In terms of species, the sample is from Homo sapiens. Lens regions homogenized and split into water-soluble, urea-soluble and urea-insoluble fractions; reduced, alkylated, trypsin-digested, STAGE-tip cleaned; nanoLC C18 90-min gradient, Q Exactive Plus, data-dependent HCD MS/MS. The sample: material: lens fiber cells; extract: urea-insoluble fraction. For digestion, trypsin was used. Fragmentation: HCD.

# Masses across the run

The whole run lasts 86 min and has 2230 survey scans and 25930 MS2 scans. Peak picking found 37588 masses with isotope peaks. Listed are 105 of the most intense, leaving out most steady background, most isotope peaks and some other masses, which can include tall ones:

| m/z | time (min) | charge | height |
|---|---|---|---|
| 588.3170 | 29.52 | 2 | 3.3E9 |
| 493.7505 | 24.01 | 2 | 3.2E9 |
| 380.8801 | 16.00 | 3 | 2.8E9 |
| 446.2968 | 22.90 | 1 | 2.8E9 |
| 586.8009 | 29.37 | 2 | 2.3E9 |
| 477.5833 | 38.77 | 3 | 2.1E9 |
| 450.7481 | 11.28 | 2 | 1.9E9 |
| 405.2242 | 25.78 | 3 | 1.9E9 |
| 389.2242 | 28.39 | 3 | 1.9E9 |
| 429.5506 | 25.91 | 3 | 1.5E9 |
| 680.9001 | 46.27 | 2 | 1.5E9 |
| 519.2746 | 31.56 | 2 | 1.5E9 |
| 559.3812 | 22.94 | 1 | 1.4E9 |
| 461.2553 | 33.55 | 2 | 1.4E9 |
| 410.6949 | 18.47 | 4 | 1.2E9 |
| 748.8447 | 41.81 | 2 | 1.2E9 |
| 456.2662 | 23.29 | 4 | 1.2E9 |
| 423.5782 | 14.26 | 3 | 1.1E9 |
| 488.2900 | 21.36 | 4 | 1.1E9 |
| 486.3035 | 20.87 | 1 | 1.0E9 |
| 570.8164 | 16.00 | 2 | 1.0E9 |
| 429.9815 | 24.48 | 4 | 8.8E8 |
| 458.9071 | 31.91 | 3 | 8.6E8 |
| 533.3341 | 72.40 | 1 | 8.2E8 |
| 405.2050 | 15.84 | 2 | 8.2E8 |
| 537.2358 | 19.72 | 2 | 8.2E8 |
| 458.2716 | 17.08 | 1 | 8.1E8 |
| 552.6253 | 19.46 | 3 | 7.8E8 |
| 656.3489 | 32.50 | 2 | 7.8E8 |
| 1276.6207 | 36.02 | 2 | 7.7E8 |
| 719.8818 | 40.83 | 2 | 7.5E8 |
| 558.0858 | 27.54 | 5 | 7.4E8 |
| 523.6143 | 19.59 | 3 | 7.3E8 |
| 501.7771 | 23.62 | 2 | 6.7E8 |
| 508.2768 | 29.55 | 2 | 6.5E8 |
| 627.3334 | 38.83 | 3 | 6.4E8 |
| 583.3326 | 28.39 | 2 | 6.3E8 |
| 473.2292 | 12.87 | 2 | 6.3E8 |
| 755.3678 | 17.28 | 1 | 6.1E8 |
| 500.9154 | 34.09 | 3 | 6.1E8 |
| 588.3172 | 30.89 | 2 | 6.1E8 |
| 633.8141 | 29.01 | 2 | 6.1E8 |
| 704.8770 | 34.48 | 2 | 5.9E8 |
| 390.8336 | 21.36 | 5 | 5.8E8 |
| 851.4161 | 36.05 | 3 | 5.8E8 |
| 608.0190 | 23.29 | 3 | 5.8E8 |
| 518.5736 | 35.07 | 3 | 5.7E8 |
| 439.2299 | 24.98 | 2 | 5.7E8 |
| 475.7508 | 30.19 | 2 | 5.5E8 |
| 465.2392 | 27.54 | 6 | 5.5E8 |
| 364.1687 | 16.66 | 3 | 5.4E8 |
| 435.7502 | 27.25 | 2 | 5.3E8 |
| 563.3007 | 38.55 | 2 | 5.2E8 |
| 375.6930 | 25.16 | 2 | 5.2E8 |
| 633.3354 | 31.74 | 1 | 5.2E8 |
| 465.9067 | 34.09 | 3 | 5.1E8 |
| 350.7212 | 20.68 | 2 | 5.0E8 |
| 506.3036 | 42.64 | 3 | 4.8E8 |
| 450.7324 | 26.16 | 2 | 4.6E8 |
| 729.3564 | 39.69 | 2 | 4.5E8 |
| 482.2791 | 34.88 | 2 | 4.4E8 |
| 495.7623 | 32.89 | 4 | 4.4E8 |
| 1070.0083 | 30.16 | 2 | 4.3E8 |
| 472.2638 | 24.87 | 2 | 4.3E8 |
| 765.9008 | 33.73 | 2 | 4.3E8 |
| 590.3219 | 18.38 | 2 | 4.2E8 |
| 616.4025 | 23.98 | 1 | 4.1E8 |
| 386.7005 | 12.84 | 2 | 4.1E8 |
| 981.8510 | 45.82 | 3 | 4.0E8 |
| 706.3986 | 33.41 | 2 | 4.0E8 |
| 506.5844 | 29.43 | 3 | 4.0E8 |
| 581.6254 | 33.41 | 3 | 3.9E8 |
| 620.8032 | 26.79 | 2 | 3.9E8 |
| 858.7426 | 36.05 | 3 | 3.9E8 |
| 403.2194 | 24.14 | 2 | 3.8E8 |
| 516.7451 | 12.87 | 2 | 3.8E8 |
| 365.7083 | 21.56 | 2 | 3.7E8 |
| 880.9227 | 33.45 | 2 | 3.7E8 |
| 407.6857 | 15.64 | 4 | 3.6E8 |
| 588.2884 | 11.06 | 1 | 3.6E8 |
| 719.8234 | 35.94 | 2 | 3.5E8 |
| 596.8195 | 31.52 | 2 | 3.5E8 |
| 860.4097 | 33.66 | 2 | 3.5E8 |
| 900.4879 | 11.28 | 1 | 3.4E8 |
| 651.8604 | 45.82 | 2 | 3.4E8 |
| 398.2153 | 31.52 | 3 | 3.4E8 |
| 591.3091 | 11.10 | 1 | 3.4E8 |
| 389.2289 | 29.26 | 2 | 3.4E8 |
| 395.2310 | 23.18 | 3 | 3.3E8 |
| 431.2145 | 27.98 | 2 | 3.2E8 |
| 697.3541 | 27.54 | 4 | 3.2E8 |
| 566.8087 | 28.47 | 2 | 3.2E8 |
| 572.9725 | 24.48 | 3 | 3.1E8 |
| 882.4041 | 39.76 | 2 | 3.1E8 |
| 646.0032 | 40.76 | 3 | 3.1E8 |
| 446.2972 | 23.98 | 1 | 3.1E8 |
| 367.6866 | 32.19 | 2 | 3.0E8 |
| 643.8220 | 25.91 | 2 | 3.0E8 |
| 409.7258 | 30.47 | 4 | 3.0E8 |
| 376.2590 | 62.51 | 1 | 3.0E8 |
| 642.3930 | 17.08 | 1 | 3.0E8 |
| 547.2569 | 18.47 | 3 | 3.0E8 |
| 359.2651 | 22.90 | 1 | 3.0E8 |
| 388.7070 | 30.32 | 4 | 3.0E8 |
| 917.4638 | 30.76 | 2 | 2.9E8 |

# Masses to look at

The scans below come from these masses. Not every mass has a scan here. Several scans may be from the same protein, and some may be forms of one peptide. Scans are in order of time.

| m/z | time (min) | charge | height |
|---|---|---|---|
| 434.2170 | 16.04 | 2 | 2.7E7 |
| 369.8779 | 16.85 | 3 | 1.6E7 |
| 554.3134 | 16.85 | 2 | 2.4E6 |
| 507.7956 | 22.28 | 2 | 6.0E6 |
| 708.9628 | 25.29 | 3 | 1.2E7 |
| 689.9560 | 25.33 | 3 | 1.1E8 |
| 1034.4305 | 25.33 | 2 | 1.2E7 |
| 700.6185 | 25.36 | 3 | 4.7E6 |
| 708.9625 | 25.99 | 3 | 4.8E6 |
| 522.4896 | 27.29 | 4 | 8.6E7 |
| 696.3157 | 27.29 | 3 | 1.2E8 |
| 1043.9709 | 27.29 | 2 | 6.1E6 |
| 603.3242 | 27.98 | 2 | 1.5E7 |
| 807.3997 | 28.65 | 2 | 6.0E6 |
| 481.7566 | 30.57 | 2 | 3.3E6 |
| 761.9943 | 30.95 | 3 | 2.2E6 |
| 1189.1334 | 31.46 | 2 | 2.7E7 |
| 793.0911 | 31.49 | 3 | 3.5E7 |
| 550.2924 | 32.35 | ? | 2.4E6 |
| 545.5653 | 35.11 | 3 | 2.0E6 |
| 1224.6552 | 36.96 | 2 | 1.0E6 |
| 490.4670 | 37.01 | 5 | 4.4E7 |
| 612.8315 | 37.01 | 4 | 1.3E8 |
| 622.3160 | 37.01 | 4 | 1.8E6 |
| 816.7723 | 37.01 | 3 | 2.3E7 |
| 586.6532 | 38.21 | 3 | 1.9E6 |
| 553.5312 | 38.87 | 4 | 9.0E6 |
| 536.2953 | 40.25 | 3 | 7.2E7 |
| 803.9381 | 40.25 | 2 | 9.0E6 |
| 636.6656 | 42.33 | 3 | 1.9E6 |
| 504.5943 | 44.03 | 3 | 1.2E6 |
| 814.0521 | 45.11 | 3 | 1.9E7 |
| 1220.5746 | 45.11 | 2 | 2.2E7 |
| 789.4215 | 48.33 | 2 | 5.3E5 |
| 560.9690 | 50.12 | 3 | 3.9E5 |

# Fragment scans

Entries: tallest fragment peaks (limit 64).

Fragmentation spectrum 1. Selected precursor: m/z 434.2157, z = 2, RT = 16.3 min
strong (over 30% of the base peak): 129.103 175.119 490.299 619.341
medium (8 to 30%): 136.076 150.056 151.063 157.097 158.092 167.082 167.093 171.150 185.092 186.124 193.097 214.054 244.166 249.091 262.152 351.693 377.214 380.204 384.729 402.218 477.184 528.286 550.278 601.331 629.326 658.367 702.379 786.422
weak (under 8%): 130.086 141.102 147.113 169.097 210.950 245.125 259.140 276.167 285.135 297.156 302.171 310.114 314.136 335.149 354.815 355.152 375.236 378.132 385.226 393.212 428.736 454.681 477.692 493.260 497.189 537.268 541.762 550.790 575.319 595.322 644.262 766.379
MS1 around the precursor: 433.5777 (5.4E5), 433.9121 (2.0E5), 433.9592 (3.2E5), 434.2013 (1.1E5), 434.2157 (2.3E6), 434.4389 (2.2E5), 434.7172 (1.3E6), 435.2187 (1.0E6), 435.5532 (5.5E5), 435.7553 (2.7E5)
Fragment ions: 158.092: y1-17 | 175.119: y1 | 185.092: b2-64 | 249.091: b2 | 259.140: y2-17 | 276.167: y2 | 314.136: b3-64 | 377.214: y3 | 378.132: b3 | 402.218: precursor-64^2+ | 490.299: y4 | 601.331: y5-18 | 619.341: y5 | 702.379: y6-64 | 766.379: y6
Peptide candidates:
  TM[Oxidation]ELTTR (99%)

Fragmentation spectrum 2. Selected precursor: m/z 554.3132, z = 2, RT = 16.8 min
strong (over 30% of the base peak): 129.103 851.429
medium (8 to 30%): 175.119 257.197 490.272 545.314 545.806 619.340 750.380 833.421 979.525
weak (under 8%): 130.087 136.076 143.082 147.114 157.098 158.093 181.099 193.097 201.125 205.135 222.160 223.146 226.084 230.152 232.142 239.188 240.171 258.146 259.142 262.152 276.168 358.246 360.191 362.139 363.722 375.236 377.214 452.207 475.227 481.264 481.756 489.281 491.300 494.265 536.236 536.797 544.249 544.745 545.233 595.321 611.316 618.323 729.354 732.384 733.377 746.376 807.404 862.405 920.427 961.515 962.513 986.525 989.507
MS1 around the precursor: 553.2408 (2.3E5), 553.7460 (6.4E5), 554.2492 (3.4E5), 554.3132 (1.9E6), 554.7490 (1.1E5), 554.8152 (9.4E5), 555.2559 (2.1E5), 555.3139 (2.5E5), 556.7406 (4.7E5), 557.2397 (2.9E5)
Compared with scan 1, this peptide measures about 240.20 Da heavier. Recurring here: that scan's y1, y2, y3 and y5. Moved by the same mass: scan 1's b2 to 489.281 (b4 here), b3 to 618.323 (b5 here).
Fragment ions: 158.093: y1-17 | 175.119: y1 | 230.152: internal-KT | 239.188: b2-18 | 240.171: b2-17 | 257.197: b2 | 259.142: y2-17 | 276.168: y2 | 358.246: b3 | 360.191: y3-17 | 362.139: internal-TME | 377.214: y3 | 481.264: y8-18^2+ | 481.756: y8-17^2+ | 489.281: b4 | 490.272: y8^2+ | 545.314: precursor-18^2+ | 545.806: precursor-17^2+ | 618.323: b5 | 619.340: y5 | 750.380: y6 | 833.421: y7-18 | 851.429: y7 | 961.515: y8-18 | 962.513: y8-18 M+1 | 979.525: y8
Peptide candidates:
  KKTMELTTR (99%)

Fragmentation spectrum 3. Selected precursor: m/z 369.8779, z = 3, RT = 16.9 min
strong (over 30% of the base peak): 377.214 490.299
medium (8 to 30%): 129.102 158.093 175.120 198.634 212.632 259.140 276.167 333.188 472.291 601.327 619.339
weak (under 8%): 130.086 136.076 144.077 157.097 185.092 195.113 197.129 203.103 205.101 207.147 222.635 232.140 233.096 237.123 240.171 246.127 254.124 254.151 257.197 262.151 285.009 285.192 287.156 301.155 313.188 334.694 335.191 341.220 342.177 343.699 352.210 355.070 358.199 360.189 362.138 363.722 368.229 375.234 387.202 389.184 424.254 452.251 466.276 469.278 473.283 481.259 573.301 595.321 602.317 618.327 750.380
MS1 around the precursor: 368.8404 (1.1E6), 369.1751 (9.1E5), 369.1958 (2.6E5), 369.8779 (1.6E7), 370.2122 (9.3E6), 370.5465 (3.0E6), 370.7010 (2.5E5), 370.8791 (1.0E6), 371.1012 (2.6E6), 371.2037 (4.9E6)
The same neutral mass as scan 2, at another charge and at about the same time. The peaks in common include scan 2's b2, b5, y1, y2, y3, y5 and y6.
Fragment ions: 129.102: b2^2+ | 158.093: y1-17 | 175.120: y1 | 185.092: internal-TT-18 | 203.103: internal-TT | 205.101: internal-TM-28 | 233.096: internal-TM | 240.171: b2-17 | 257.197: b2 | 259.140: y2-17 | 276.167: y2 | 301.155: b5-17^2+ | 341.220: b3-17 | 360.189: y3-17 | 362.138: internal-TME | 377.214: y3 | 472.291: y4-18 | 481.259: y8-18^2+ | 490.299: y4 | 601.327: y5-18 | 602.317: y5-17 | 618.327: b5 | 619.339: y5 | 750.380: y6
Peptide candidates:
  KKTMELTTR (99%)

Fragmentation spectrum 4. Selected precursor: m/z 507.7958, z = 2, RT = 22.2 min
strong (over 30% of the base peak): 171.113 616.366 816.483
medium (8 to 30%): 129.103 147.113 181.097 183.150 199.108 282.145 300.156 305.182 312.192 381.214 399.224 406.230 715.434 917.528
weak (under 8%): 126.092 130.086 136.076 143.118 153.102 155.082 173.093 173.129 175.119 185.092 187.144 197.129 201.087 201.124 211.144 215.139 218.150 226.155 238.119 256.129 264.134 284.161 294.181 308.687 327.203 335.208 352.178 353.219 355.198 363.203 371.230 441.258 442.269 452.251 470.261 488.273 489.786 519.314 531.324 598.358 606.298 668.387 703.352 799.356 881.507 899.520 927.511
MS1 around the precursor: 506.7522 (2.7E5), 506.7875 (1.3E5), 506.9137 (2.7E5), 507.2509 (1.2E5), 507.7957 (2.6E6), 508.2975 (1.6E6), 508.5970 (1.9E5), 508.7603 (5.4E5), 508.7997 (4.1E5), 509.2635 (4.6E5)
Fragment ions: 129.103: y1-18 | 130.086: y1-17 | 147.113: y1 | 171.113: a2 | 181.097: b2-18 | 183.150: internal-PI-28 | 187.144: internal-IT-28 | 197.129: internal-VP | 199.108: b2 | 201.124: y2-17 | 211.144: internal-PI | 215.139: internal-IT | 218.150: y2 | 282.145: b3-18 | 294.181: internal-PIT-18 | 300.156: b3 | 305.182: y3 | 308.687: y6^2+ | 312.192: internal-PIT | 371.230: a4 | 381.214: b4-18 | 399.224: b4 | 406.230: y4 | 470.261: internal-PITSA | 519.314: y5 | 598.358: y6-18 | 616.366: y6 | 715.434: y7 | 816.483: y8 | 899.520: y9-18 | 917.528: y9
Peptide candidates:
  PTTVPITSAK (99%)

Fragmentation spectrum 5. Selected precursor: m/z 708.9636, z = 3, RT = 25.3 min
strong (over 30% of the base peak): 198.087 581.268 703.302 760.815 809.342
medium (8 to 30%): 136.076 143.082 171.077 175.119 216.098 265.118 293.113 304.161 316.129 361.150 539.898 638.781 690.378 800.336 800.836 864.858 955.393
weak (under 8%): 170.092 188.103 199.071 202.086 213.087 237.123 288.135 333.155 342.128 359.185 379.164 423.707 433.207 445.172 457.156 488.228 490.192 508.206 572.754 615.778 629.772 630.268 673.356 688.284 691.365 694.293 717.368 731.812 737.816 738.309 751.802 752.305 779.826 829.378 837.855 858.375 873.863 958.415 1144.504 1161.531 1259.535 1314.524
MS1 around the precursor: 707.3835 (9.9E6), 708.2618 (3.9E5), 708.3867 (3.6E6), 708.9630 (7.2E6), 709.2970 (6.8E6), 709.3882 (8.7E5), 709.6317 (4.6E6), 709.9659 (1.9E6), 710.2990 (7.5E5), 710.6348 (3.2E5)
Fragment ions: 136.076: imm. Y | 175.119: y1 | 188.103: a2 | 198.087: b2-18 | 213.087: internal-PD | 216.098: b2 | 237.123: internal-TY-28 | 265.118: internal-TY | 288.135: internal-WE-28 | 293.113: internal-YE | 304.161: y2 | 316.129: internal-WE | 342.128: internal-EPD | 359.185: y5^2+ | 361.150: b3-18 | 379.164: b3 | 423.707: y6^2+ | 433.207: y3 | 445.172: internal-WEE | 457.156: internal-PDED | 488.228: y7^2+ | 490.192: b4-18 | 508.206: b4 | 572.754: y8-17^2+ | 581.268: y8^2+ | 629.772: y9-18^2+ | 630.268: y9-17^2+ | 638.781: y9^2+ | 694.293: y10-18^2+ | 703.302: y10^2+ | 717.368: y5 | 752.305: y11-17^2+ | 760.815: y11^2+ | 800.336: y12-18^2+ | 800.836: y12-17^2+ | 809.342: y12^2+ | 829.378: y6-17 | 864.858: y13-18^2+ | 873.863: y13^2+ | 955.393: y14^2+ | 958.415: y7-17 | 1144.504: y8-17 | 1161.531: y8 | 1259.535: y9-17
Peptide candidates:
  [Carbamidomethyl]-GTYEPDEDWEEQREER (75%)
  something unlisted (25%)

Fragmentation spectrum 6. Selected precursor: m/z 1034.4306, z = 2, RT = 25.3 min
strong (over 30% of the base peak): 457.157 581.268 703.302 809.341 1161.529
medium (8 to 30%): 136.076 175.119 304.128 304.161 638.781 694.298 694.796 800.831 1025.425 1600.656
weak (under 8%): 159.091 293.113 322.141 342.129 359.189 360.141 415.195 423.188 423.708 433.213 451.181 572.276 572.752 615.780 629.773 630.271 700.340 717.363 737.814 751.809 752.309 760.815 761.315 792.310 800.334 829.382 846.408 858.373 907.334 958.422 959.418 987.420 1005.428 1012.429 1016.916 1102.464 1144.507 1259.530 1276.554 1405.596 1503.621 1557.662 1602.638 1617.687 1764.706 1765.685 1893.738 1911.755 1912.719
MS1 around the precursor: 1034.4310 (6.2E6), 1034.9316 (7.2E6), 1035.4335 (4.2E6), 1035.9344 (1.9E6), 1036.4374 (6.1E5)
Fragment ions: 136.076: imm. Y | 159.091: imm. W | 175.119: y1 | 293.113: internal-YE | 304.128: b3-18 | 304.161: y2 | 322.141: b3 | 342.129: internal-EPD | 415.195: y3-18 | 423.188: a4 | 451.181: b4 | 457.157: internal-PDED | 572.276: y4-17 | 572.752: y8-17^2+ | 581.268: y8^2+ | 629.773: y9-18^2+ | 630.271: y9-17^2+ | 638.781: y9^2+ | 694.298: y10-18^2+ | 694.796: y10-17^2+ | 700.340: y5-17 | 703.302: y10^2+ | 717.363: y5 | 751.809: y11-18^2+ | 752.309: y11-17^2+ | 760.815: y11^2+ | 761.315: y11^2+ M+1 | 792.310: b7 | 800.334: y12-18^2+ | 800.831: y12-17^2+ | 809.341: y12^2+ | 829.382: y6-17 | 846.408: y6 | 907.334: b8 | 958.422: y7-17 | 959.418: y7-17 M+1 | 1025.425: precursor-18^2+ | 1144.507: y8-17 | 1161.529: y8 | 1259.530: y9-17 | 1276.554: y9 | 1405.596: y10 | 1600.656: y12-17 | 1617.687: y12 | 1764.706: b14 | 1893.738: b15
Peptide candidates:
  GTYEPDEDWEEQREER (99%)

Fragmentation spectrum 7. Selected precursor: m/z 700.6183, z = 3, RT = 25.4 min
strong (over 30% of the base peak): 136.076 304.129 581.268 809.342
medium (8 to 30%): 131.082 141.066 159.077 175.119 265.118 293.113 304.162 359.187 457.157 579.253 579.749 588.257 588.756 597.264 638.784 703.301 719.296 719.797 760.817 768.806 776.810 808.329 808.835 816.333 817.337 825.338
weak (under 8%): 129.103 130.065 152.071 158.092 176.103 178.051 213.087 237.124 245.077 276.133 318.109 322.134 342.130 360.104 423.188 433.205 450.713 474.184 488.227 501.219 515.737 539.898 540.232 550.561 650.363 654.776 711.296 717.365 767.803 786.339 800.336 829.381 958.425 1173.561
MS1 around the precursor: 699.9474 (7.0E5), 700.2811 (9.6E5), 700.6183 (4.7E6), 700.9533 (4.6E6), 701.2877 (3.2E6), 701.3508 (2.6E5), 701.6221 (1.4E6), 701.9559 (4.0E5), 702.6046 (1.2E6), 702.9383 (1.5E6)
Compared with scan 6, the neutral mass is about 31.99 Da heavier. The peaks in common include that scan's y1, y2 and y5. Shifted by that mass, divided by the ion's charge: scan 6's y8^2+ to 597.264, y9^2+ to 654.776, y10^2+ to 719.296, y11^2+ to 776.810, y12^2+ to 825.338.
Fragment ions: 131.082: a2 | 136.076: imm. Y | 141.066: b2-18 | 158.092: y1-17 | 159.077: b2 | 175.119: y1 | 213.087: internal-PD | 237.124: internal-TY-28 | 245.077: internal-DE | 265.118: internal-TY | 293.113: internal-YE | 304.129: b3-18 | 304.162: y2 | 342.130: internal-EPD | 359.187: y5^2+ | 360.104: internal-DED | 433.205: y3 | 457.157: internal-PDED | 488.227: y7^2+ | 588.257: y8-18^2+ | 588.756: y8-17^2+ | 597.264: y8^2+ | 654.776: y9^2+ | 717.365: y5 | 719.296: y10^2+ | 719.797: y10^2+ M+1 | 767.803: y11-18^2+ | 776.810: y11^2+ | 816.333: y12-18^2+ | 825.338: y12^2+ | 829.381: y6-17 | 958.425: y7-17
Peptide candidates:
  GTYEPDEDW[Dioxidation]EEQREER (75%)
  something unlisted (25%)

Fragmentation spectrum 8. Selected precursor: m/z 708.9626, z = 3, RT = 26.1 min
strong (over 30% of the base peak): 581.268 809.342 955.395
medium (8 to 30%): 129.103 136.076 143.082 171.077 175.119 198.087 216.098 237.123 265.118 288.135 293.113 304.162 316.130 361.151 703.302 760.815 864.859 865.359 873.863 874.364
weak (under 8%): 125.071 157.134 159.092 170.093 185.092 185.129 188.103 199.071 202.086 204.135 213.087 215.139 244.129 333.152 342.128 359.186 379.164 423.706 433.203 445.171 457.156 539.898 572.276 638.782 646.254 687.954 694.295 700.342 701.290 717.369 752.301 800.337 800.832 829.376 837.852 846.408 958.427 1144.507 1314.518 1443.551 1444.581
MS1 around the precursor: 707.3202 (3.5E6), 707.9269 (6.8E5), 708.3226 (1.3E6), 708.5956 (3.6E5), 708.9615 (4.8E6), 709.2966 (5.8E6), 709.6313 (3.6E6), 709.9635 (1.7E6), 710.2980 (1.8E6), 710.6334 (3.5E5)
Relative to scan 6, this peptide measures about 57.02 Da heavier. The peaks in common include scan 6's y2, y5, y6, y8^2+, y9^2+, y10^2+, y11^2+ and y12^2+. Moved by the same mass: that scan's b3 to 379.164.
Fragment ions: 136.076: imm. Y | 159.092: imm. W | 175.119: y1 | 185.092: internal-PD-28 | 188.103: a2 | 198.087: b2-18 | 213.087: internal-PD | 216.098: b2 | 237.123: internal-TY-28 | 265.118: internal-TY | 288.135: internal-WE-28 | 293.113: internal-YE | 304.162: y2 | 316.130: internal-WE | 342.128: internal-EPD | 359.186: y5^2+ | 361.151: b3-18 | 379.164: b3 | 423.706: y6^2+ | 433.203: y3 | 445.171: internal-WEE | 457.156: internal-PDED | 572.276: y4-17 | 581.268: y8^2+ | 638.782: y9^2+ | 694.295: y10-18^2+ | 700.342: y5-17 | 703.302: y10^2+ | 717.369: y5 | 752.301: y11-17^2+ | 760.815: y11^2+ | 800.337: y12-18^2+ | 800.832: y12-17^2+ | 809.342: y12^2+ | 829.376: y6-17 | 846.408: y6 | 864.859: y13-18^2+ | 865.359: y13-17^2+ | 873.863: y13^2+ | 874.364: y13^2+ M+1 | 955.395: y14^2+ | 958.427: y7-17 | 1144.507: y8-17
Peptide candidates:
  [Carbamidomethyl]-GTYEPDEDWEEQREER (75%)
  something unlisted (25%)

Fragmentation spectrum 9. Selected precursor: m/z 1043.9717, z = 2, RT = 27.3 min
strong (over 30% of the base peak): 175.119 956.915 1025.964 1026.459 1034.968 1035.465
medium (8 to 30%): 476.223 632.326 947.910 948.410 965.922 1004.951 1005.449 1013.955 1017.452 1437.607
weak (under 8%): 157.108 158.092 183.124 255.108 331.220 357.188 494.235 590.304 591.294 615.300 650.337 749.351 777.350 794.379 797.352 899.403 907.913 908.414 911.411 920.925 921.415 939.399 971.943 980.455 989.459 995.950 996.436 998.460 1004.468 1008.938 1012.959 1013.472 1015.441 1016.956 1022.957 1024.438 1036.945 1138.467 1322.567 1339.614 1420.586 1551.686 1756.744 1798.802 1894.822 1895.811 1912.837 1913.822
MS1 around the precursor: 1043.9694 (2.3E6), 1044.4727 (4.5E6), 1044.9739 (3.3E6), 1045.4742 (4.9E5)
Fragment ions: 157.108: y1-18 | 158.092: y1-17 | 175.119: y1 | 357.188: b3 | 476.223: y4-18 | 494.235: y4 | 591.294: b5 | 632.326: y5-18 | 650.337: y5 | 777.350: b7 | 797.352: b14^2+ | 899.403: b16^2+ | 947.910: b17-18^2+ | 948.410: b17-17^2+ | 956.915: b17^2+ | 965.922: y17^2+ | 1034.968: precursor-18^2+ | 1035.465: precursor-17^2+ | 1138.467: b10 | 1420.586: b13-17 | 1437.607: b13 | 1894.822: b17-18 | 1895.811: b17-17 | 1912.837: b17 | 1913.822: y17-17
Peptide candidates:
  RAEFSGEC[Carbamidomethyl]SNLADRGFDR (99%)

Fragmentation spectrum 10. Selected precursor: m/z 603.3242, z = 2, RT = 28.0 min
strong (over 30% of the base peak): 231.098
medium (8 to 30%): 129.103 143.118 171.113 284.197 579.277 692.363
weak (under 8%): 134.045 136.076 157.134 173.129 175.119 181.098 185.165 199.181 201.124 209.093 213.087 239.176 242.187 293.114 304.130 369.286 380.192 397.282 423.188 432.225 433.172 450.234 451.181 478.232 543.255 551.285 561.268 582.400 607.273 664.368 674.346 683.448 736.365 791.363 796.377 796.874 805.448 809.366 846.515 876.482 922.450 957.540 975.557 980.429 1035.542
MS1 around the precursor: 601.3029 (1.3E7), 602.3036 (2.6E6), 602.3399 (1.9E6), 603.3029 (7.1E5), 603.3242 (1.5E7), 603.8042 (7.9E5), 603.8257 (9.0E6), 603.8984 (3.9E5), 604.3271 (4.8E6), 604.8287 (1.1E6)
Fragment ions: 134.045: y1 | 136.076: imm. Y | 143.118: a2 | 171.113: b2 | 213.087: y2-18 | 231.098: y2 | 242.187: internal-IK | 284.197: b3 | 293.114: internal-YE | 369.286: a4 | 397.282: b4 | 450.234: internal-KGTY | 451.181: internal-GTYE | 582.400: b6 | 683.448: b7 | 791.363: y7-18 | 809.366: y7 | 846.515: b8 | 922.450: y8 | 957.540: b9-18 | 975.557: b9 | 1035.542: y9
Peptide candidates:
  VAIIKGTYEPD (99%)

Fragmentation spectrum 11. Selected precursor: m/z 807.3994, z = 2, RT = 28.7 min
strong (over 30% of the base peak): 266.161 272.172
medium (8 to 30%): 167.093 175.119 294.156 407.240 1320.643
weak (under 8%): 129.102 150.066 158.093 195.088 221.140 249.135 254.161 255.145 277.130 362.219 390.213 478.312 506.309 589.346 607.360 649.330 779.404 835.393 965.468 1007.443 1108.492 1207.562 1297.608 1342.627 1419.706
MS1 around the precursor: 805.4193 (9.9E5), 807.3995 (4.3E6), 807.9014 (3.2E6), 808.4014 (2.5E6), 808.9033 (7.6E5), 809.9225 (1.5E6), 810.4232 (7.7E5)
Fragment ions: no assignments
Peptide candidates: unidentified

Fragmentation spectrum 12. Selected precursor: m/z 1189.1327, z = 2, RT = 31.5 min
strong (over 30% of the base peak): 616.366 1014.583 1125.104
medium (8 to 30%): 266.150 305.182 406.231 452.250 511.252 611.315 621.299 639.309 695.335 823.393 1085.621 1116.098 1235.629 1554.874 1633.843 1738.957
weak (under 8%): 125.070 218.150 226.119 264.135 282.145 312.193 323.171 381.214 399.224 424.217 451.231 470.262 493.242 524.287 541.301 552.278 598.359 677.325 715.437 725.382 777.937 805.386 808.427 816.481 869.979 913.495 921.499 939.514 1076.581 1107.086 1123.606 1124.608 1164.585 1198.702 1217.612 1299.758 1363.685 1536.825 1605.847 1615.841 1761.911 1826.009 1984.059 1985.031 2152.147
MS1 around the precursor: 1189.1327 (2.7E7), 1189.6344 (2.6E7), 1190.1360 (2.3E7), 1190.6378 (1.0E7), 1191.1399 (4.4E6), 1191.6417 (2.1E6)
Against scan 4, this peptide measures about 1362.67 Da heavier. Shared peaks include that scan's y2, y3, y4, y6, y7 and y8. Shifted by that mass: that scan's b4 to 1761.911 (b20 here).
Fragment ions: 218.150: y2 | 226.119: b3 | 264.135: internal-PSP-18 | 266.150: internal-APP | 282.145: internal-PSP | 305.182: y3 | 312.193: internal-PIT | 323.171: b4 | 399.224: internal-PTTV | 406.231: y4 | 424.217: internal-PPAGT | 451.231: b6 | 470.262: internal-PGTTL | 511.252: internal-PPAGTS | 524.287: a7 | 541.301: internal-PGTTLA | 552.278: b7 | 598.359: y6-18 | 611.315: a8 | 616.366: y6 | 621.299: b8-18 | 639.309: b8 | 715.437: y7 | 777.937: y16^2+ | 805.386: b10-18 | 816.481: y8 | 823.393: b10 | 869.979: y18^2+ | 913.495: y19^2+ | 1014.583: y10 | 1076.581: y23^2+ | 1085.621: y11 | 1116.098: y24-18^2+ | 1125.104: y24^2+ | 1198.702: y12 | 1299.758: y13 | 1363.685: b16 | 1554.874: y16 | 1738.957: y18 | 1761.911: b20 | 1984.059: y21 | 2152.147: y23
Peptide candidates:
  GAPPAGTSPSPGTTLAPTTVPITSAK (99%)

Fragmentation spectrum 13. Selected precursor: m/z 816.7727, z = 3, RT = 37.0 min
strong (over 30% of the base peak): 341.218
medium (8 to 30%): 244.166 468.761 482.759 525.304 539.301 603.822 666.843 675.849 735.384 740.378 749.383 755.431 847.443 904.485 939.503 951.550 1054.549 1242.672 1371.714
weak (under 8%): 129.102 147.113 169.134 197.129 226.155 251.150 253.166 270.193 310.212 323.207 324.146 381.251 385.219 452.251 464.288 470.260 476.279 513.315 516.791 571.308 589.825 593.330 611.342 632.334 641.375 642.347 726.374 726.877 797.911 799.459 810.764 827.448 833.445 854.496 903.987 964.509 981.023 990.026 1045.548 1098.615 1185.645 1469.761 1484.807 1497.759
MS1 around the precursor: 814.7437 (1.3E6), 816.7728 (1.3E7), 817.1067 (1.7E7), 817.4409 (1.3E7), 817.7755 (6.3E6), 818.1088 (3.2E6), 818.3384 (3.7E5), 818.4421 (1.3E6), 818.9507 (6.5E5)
Fragment ions: 129.102: y1-18 | 147.113: y1 | 169.134: internal-PV-28 | 197.129: internal-PV | 226.155: y2-18 | 244.166: y2 | 251.150: internal-HL | 253.166: b2-17 | 270.193: b2 | 310.212: internal-PVL | 323.207: y3-18 | 324.146: internal-WH | 341.218: y3 | 381.251: internal-PVLA | 385.219: b3 | 452.251: y4-18 | 470.260: y4 | 476.279: y9^2+ | 482.759: b7^2+ | 513.315: b4 | 539.301: b8^2+ | 571.308: y5 | 593.330: y11^2+ | 603.822: b9^2+ | 611.342: internal-PVLATE | 632.334: b10^2+ | 641.375: b5 | 642.347: y6 | 666.843: b11-18^2+ | 675.849: b11^2+ | 740.378: b12-18^2+ | 749.383: b12^2+ | 755.431: y7 | 797.911: b13^2+ | 799.459: a6 | 810.764: precursor-18^3+ | 827.448: b6 | 847.443: b14^2+ | 854.496: y8 | 903.987: b15^2+ | 904.485: b15^2+ M+1 | 939.503: b16^2+ | 951.550: y9 | 964.509: b7 | 981.023: b17-18^2+ | 990.026: b17^2+ | 1045.548: b18-18^2+ | 1054.549: b18^2+ | 1098.615: y10 | 1185.645: y11 | 1242.672: y12 | 1371.714: y13 | 1469.761: a12 | 1484.807: y14 | 1497.759: b12
Peptide candidates:
  LRDKQWHLEGSFPVLATEPPK (99%)

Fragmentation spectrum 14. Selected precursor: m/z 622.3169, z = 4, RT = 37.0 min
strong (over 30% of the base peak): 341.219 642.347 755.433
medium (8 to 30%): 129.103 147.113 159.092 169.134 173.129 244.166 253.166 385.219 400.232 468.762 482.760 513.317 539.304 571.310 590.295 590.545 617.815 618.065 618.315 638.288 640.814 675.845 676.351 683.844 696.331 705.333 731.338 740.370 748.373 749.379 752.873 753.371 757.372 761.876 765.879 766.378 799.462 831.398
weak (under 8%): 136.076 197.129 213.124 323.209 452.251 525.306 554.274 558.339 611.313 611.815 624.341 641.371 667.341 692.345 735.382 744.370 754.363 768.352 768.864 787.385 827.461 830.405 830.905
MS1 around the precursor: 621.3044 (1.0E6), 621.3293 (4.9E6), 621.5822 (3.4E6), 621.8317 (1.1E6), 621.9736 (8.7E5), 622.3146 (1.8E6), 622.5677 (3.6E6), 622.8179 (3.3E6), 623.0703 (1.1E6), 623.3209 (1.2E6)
Fragment ions: no assignments
Peptide candidates: none found

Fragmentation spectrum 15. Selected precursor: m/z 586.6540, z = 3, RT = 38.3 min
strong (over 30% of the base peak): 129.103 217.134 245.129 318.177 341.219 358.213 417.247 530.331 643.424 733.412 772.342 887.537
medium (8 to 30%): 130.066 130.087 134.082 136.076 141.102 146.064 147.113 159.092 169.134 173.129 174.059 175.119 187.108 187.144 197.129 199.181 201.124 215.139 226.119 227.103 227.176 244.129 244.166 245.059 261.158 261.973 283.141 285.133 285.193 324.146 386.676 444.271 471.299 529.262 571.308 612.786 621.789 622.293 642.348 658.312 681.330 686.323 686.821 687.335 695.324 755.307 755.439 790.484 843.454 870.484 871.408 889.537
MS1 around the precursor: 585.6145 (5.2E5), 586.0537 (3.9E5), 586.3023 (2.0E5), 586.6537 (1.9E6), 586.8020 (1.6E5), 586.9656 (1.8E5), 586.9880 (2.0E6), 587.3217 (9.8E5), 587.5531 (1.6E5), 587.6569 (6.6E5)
Fragment ions: 129.103: a1 | 130.087: y1-17 | 147.113: y1 | 244.129: y2-17 | 261.158: y2 | 285.193: b2 | 318.177: y3 | 358.213: internal-PFL | 386.676: b6^2+ | 417.247: y4 | 444.271: y8^2+ | 471.299: internal-PFLL | 529.262: b4 | 530.331: y5 | 643.424: y6 | 658.312: b5 | 772.342: b6 | 790.484: y7 | 871.408: b7 | 887.537: y8
Peptide candidates:
  [Carbamidomethyl]-VKEDENVPFLLVGNK (65%)
  VK[Carbamidomethyl]EDENVPFLLVGNK (5%)
  something unlisted (30%)

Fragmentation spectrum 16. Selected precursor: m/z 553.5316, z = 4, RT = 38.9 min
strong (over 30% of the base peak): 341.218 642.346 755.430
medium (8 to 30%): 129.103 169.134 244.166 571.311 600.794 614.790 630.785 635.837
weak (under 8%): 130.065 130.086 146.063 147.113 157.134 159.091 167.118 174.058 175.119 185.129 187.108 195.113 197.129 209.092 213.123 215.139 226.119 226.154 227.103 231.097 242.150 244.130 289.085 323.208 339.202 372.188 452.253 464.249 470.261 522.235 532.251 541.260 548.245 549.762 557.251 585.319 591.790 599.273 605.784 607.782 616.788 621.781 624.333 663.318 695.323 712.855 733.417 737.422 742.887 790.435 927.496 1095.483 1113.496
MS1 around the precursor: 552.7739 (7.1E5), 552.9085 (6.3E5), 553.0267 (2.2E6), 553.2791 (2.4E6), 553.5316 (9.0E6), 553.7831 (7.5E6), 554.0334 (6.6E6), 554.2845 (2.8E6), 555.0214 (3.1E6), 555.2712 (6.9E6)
Relative to scan 13, the neutral mass is about 237.20 Da lighter. Shared peaks include scan 13's y1, y2, y3, y4, y5, y6 and y7. Moved by the same mass, divided by the ion's charge: scan 13's b11^2+ to 557.251 (b9^2+ here), b12^2+ to 630.785 (b10^2+ here).
Fragment ions: 129.103: y1-18 | 130.086: y1-17 | 147.113: y1 | 157.134: internal-LA-28 | 159.091: imm. W | 167.118: internal-PP-28 | 169.134: internal-PV-28 | 185.129: internal-LA | 195.113: internal-PP | 197.129: internal-PV | 226.119: b2-18 | 226.154: y2-18 | 227.103: b2-17 | 231.097: internal-TE | 244.130: b2 | 244.166: y2 | 323.208: y3-18 | 341.218: y3 | 372.188: b3 | 452.253: y4-18 | 470.261: y4 | 548.245: b9-18^2+ | 557.251: b9^2+ | 571.311: y5 | 621.781: b10-18^2+ | 624.333: y6-18 | 630.785: b10^2+ | 642.346: y6 | 737.422: y7-18 | 755.430: y7 | 1095.483: b9-18 | 1113.496: b9
Peptide candidates:
  DKQW[Dioxidation]HLEGSFPVLATEPPK (50%)
  something unlisted (50%)

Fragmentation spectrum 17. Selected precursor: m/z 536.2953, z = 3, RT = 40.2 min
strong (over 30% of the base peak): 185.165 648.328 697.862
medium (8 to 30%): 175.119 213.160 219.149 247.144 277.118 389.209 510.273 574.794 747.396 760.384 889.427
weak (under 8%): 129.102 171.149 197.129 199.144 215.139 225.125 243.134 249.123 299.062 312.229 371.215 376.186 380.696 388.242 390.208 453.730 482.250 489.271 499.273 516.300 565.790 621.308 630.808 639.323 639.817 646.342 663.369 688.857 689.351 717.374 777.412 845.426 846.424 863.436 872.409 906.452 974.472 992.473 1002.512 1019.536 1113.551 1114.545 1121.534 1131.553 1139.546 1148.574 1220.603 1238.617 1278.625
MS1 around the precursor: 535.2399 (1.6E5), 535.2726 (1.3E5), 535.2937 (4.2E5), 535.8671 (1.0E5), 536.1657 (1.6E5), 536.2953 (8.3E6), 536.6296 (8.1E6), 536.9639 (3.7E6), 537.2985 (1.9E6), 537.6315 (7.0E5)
Fragment ions: 171.149: internal-VV-28 | 175.119: y1 | 185.165: a2 | 199.144: internal-VV | 213.160: b2 | 215.139: internal-EL-28 | 219.149: internal-VF-28 | 225.125: internal-EL-18 | 243.134: internal-EL | 247.144: internal-VF | 249.123: internal-FE-28 | 277.118: internal-FE | 312.229: b3 | 371.215: y3-17 | 376.186: internal-VFE | 380.696: y6-17^2+ | 388.242: y3 | 389.209: y6^2+ | 453.730: y7^2+ | 489.271: internal-VFEL | 499.273: y4-17 | 510.273: y8^2+ | 516.300: y4 | 565.790: y9-18^2+ | 574.794: y9^2+ | 639.323: y10-18^2+ | 639.817: y10-17^2+ | 646.342: y5-17 | 648.328: y10^2+ | 663.369: y5 | 688.857: y11-18^2+ | 689.351: y11-17^2+ | 697.862: y11^2+ | 747.396: y12^2+ | 760.384: y6-17 | 777.412: y6 | 889.427: y7-17 | 906.452: y7 | 1002.512: y8-17 | 1019.536: y8 | 1131.553: y9-17 | 1148.574: y9 | 1278.625: y10-17
Peptide candidates:
  LVVFELENFQGRR (99%)

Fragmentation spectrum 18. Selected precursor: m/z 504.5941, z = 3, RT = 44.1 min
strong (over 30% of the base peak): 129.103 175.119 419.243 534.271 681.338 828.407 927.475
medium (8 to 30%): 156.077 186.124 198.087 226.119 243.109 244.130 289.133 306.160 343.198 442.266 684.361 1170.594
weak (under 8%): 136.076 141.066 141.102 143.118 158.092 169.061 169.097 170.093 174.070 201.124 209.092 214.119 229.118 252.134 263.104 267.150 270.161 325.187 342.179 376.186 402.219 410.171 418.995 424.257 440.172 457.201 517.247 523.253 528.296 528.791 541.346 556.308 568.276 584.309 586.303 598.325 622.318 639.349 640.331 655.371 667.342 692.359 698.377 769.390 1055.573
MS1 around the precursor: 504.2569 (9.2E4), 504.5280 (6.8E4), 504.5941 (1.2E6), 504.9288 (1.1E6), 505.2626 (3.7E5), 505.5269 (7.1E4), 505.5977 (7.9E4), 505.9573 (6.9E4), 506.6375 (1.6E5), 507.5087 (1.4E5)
Fragment ions: 158.092: y1-17 | 175.119: y1 | 186.124: internal-NV-28 | 201.124: internal-DL-28 | 214.119: internal-NV | 229.118: internal-DL | 243.109: b2 | 244.130: internal-DK | 263.104: internal-FD | 289.133: y2-17 | 306.160: y2 | 342.179: b3 | 343.198: internal-VDK | 376.186: internal-FDL | 402.219: y3-17 | 410.171: internal-FFD | 419.243: y3 | 440.172: b4-17 | 442.266: internal-VDKV | 457.201: b4 | 517.247: y4-17 | 523.253: internal-FFDL | 528.296: y8^2+ | 534.271: y4 | 568.276: b5-17 | 667.342: b6-17 | 681.338: y5 | 684.361: b6 | 692.359: y11^2+ | 828.407: y6 | 927.475: y7 | 1055.573: y8 | 1170.594: y9
Peptide candidates:
  [Carbamidomethyl]-ANVDKVFFDLMR (90%)

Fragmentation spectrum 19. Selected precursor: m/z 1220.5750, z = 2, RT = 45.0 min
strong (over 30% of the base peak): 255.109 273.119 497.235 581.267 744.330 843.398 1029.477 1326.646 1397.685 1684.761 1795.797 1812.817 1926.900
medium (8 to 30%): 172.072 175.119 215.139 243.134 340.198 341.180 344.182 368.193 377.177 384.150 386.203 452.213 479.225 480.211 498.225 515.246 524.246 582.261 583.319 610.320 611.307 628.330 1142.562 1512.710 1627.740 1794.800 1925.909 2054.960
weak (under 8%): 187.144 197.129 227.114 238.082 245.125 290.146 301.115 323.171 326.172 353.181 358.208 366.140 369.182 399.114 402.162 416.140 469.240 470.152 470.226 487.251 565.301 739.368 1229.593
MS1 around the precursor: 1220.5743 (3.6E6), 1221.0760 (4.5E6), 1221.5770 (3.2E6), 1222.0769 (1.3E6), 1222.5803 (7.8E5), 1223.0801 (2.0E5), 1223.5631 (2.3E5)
Fragment ions: 172.072: b2 | 175.119: y1 | 187.144: internal-TI-28 | 197.129: internal-TI-18 | 215.139: internal-TI | 243.134: internal-IE | 245.125: a3 | 255.109: b3-18 | 273.119: b3 | 290.146: y2 | 301.115: internal-QGD | 326.172: internal-TIE-18 | 344.182: internal-TIE | 358.208: a4 | 368.193: b4-18 | 377.177: y3 | 386.203: b4 | 416.140: internal-QGDD | 487.251: a5 | 497.235: b5-18 | 515.246: b5 | 524.246: y4 | 581.267: y5 | 583.319: internal-PSLWV | 610.320: b6-18 | 611.307: b6-17 | 628.330: b6 | 739.368: b7-17 | 744.330: y6 | 843.398: y7 | 1029.477: y8 | 1142.562: y9 | 1229.593: y10 | 1326.646: y11 | 1397.685: y12 | 1512.710: y13 | 1627.740: y14 | 1684.761: y15 | 1794.800: y16-18 | 1795.797: y16-17 | 1812.817: y16 | 1925.909: y17 | 1926.900: y17 M+1 | 2054.960: y18
Peptide candidates:
  GNTIEIQGDDAPSLWVYGFSDR (99%)

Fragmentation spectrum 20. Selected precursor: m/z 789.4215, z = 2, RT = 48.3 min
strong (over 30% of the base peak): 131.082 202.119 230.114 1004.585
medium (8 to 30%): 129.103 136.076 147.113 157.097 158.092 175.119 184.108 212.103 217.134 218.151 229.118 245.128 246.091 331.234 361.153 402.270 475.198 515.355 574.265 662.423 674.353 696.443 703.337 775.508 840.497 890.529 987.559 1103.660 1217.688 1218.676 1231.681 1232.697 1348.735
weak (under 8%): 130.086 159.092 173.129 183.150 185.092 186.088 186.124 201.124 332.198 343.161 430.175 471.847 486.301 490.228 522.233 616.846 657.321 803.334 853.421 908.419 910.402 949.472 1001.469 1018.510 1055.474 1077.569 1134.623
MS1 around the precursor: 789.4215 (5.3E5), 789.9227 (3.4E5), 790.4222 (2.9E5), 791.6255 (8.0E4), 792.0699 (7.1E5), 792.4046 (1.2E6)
Fragment ions: 129.103: y1-18 | 130.086: y1-17 | 131.082: a1 | 147.113: y1 | 201.124: y2-17 | 202.119: a2 | 212.103: b2-18 | 218.151: y2 | 229.118: internal-DL | 230.114: b2 | 246.091: internal-MN | 331.234: y3 | 332.198: internal-FLA | 343.161: internal-NDL | 361.153: b3 | 402.270: y4 | 475.198: b4 | 490.228: internal-NDLF | 515.355: y5 | 574.265: b5 | 662.423: y6 | 775.508: y7 | 803.334: b7 | 890.529: y8 | 987.559: y9-17 | 1004.585: y9 | 1217.688: y11 | 1348.735: y12
Peptide candidates:
  [Carbamidomethyl]-TAMNVNDLFLAIAK (70%)
  something unlisted (30%)

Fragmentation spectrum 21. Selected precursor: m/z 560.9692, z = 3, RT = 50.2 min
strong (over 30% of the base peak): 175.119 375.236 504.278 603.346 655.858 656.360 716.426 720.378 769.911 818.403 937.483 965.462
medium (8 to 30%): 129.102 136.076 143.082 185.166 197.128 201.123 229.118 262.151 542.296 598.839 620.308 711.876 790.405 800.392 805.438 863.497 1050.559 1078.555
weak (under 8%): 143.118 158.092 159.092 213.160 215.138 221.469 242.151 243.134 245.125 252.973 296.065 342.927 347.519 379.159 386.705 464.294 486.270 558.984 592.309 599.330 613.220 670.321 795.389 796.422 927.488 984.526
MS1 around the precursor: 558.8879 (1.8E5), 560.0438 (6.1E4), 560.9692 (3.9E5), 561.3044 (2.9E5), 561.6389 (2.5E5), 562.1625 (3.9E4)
Fragment ions: no assignments
Peptide candidates: no reliable match

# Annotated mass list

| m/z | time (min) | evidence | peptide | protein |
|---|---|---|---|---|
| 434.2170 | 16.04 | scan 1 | TM[Oxidation]ELTTR | AQP5 |
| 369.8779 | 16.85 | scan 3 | KKTMELTTR | AQP5 |
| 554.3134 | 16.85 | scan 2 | KKTMELTTR | AQP5 |
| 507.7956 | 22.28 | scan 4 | PTTVPITSAK | CRYBB1 |
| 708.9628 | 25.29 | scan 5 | [Carbamidomethyl]-GTYEPDEDWEEQREER (uncertain) | AQP5, if the peptide is right |
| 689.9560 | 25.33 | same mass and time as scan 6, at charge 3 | GTYEPDEDWEEQREER | AQP5 |
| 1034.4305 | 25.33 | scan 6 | GTYEPDEDWEEQREER | AQP5 |
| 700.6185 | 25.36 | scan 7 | GTYEPDEDW[Dioxidation]EEQREER (uncertain) | AQP5, if the peptide is right |
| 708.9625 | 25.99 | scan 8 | [Carbamidomethyl]-GTYEPDEDWEEQREER (uncertain) | AQP5, if the peptide is right |
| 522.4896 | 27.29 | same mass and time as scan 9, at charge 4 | RAEFSGEC[Carbamidomethyl]SNLADRGFDR | CRYBB1 |
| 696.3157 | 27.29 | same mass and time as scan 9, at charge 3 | RAEFSGEC[Carbamidomethyl]SNLADRGFDR | CRYBB1 |
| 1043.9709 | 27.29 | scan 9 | RAEFSGEC[Carbamidomethyl]SNLADRGFDR | CRYBB1 |
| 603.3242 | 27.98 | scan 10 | VAIIKGTYEPD | AQP5 |
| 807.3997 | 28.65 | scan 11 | not assigned | - |
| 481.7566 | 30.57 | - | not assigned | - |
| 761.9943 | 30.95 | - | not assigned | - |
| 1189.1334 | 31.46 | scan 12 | GAPPAGTSPSPGTTLAPTTVPITSAK | CRYBB1 |
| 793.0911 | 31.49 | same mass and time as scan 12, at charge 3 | GAPPAGTSPSPGTTLAPTTVPITSAK | CRYBB1 |
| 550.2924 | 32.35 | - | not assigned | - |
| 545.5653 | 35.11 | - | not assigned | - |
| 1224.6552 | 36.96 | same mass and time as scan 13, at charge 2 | LRDKQWHLEGSFPVLATEPPK | CRYBB1 |
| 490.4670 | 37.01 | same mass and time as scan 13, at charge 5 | LRDKQWHLEGSFPVLATEPPK | CRYBB1 |
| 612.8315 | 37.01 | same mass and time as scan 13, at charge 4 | LRDKQWHLEGSFPVLATEPPK | CRYBB1 |
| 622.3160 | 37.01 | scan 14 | not assigned | - |
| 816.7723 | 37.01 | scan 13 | LRDKQWHLEGSFPVLATEPPK | CRYBB1 |
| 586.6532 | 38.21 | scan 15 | [Carbamidomethyl]-VKEDENVPFLLVGNK (uncertain) | RALA, if the peptide is right |
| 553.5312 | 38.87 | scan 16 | DKQW[Dioxidation]HLEGSFPVLATEPPK (uncertain) | CRYBB1, if the peptide is right |
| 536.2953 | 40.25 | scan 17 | LVVFELENFQGRR | CRYBB1 |
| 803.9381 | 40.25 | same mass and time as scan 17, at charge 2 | LVVFELENFQGRR | CRYBB1 |
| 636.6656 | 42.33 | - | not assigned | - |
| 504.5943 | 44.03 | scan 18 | [Carbamidomethyl]-ANVDKVFFDLMR | RALA (or a close relative) |
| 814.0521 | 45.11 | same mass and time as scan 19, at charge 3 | GNTIEIQGDDAPSLWVYGFSDR | CRYBB1 |
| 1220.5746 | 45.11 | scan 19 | GNTIEIQGDDAPSLWVYGFSDR | CRYBB1 |
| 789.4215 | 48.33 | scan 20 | [Carbamidomethyl]-TAMNVNDLFLAIAK (uncertain) | RAB5B, if the peptide is right |
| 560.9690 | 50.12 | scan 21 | not assigned | - |

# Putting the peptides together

- Scans 1, 2, 3, 6 and 10: 4 peptides of Aquaporin-5 (AQP5, P55064). These scans cover residues 236-265 of its 265 residues. Scans 5, 7 and 8 may belong here too.
- Scans 4, 9, 12, 13, 17 and 19: 6 peptides of Beta-crystallin B1 (CRYBB1, P53674). These scans cover residues 25-50, 61-90, 161-182 and 232-252 of its 252 residues. Scan 16 may belong here too.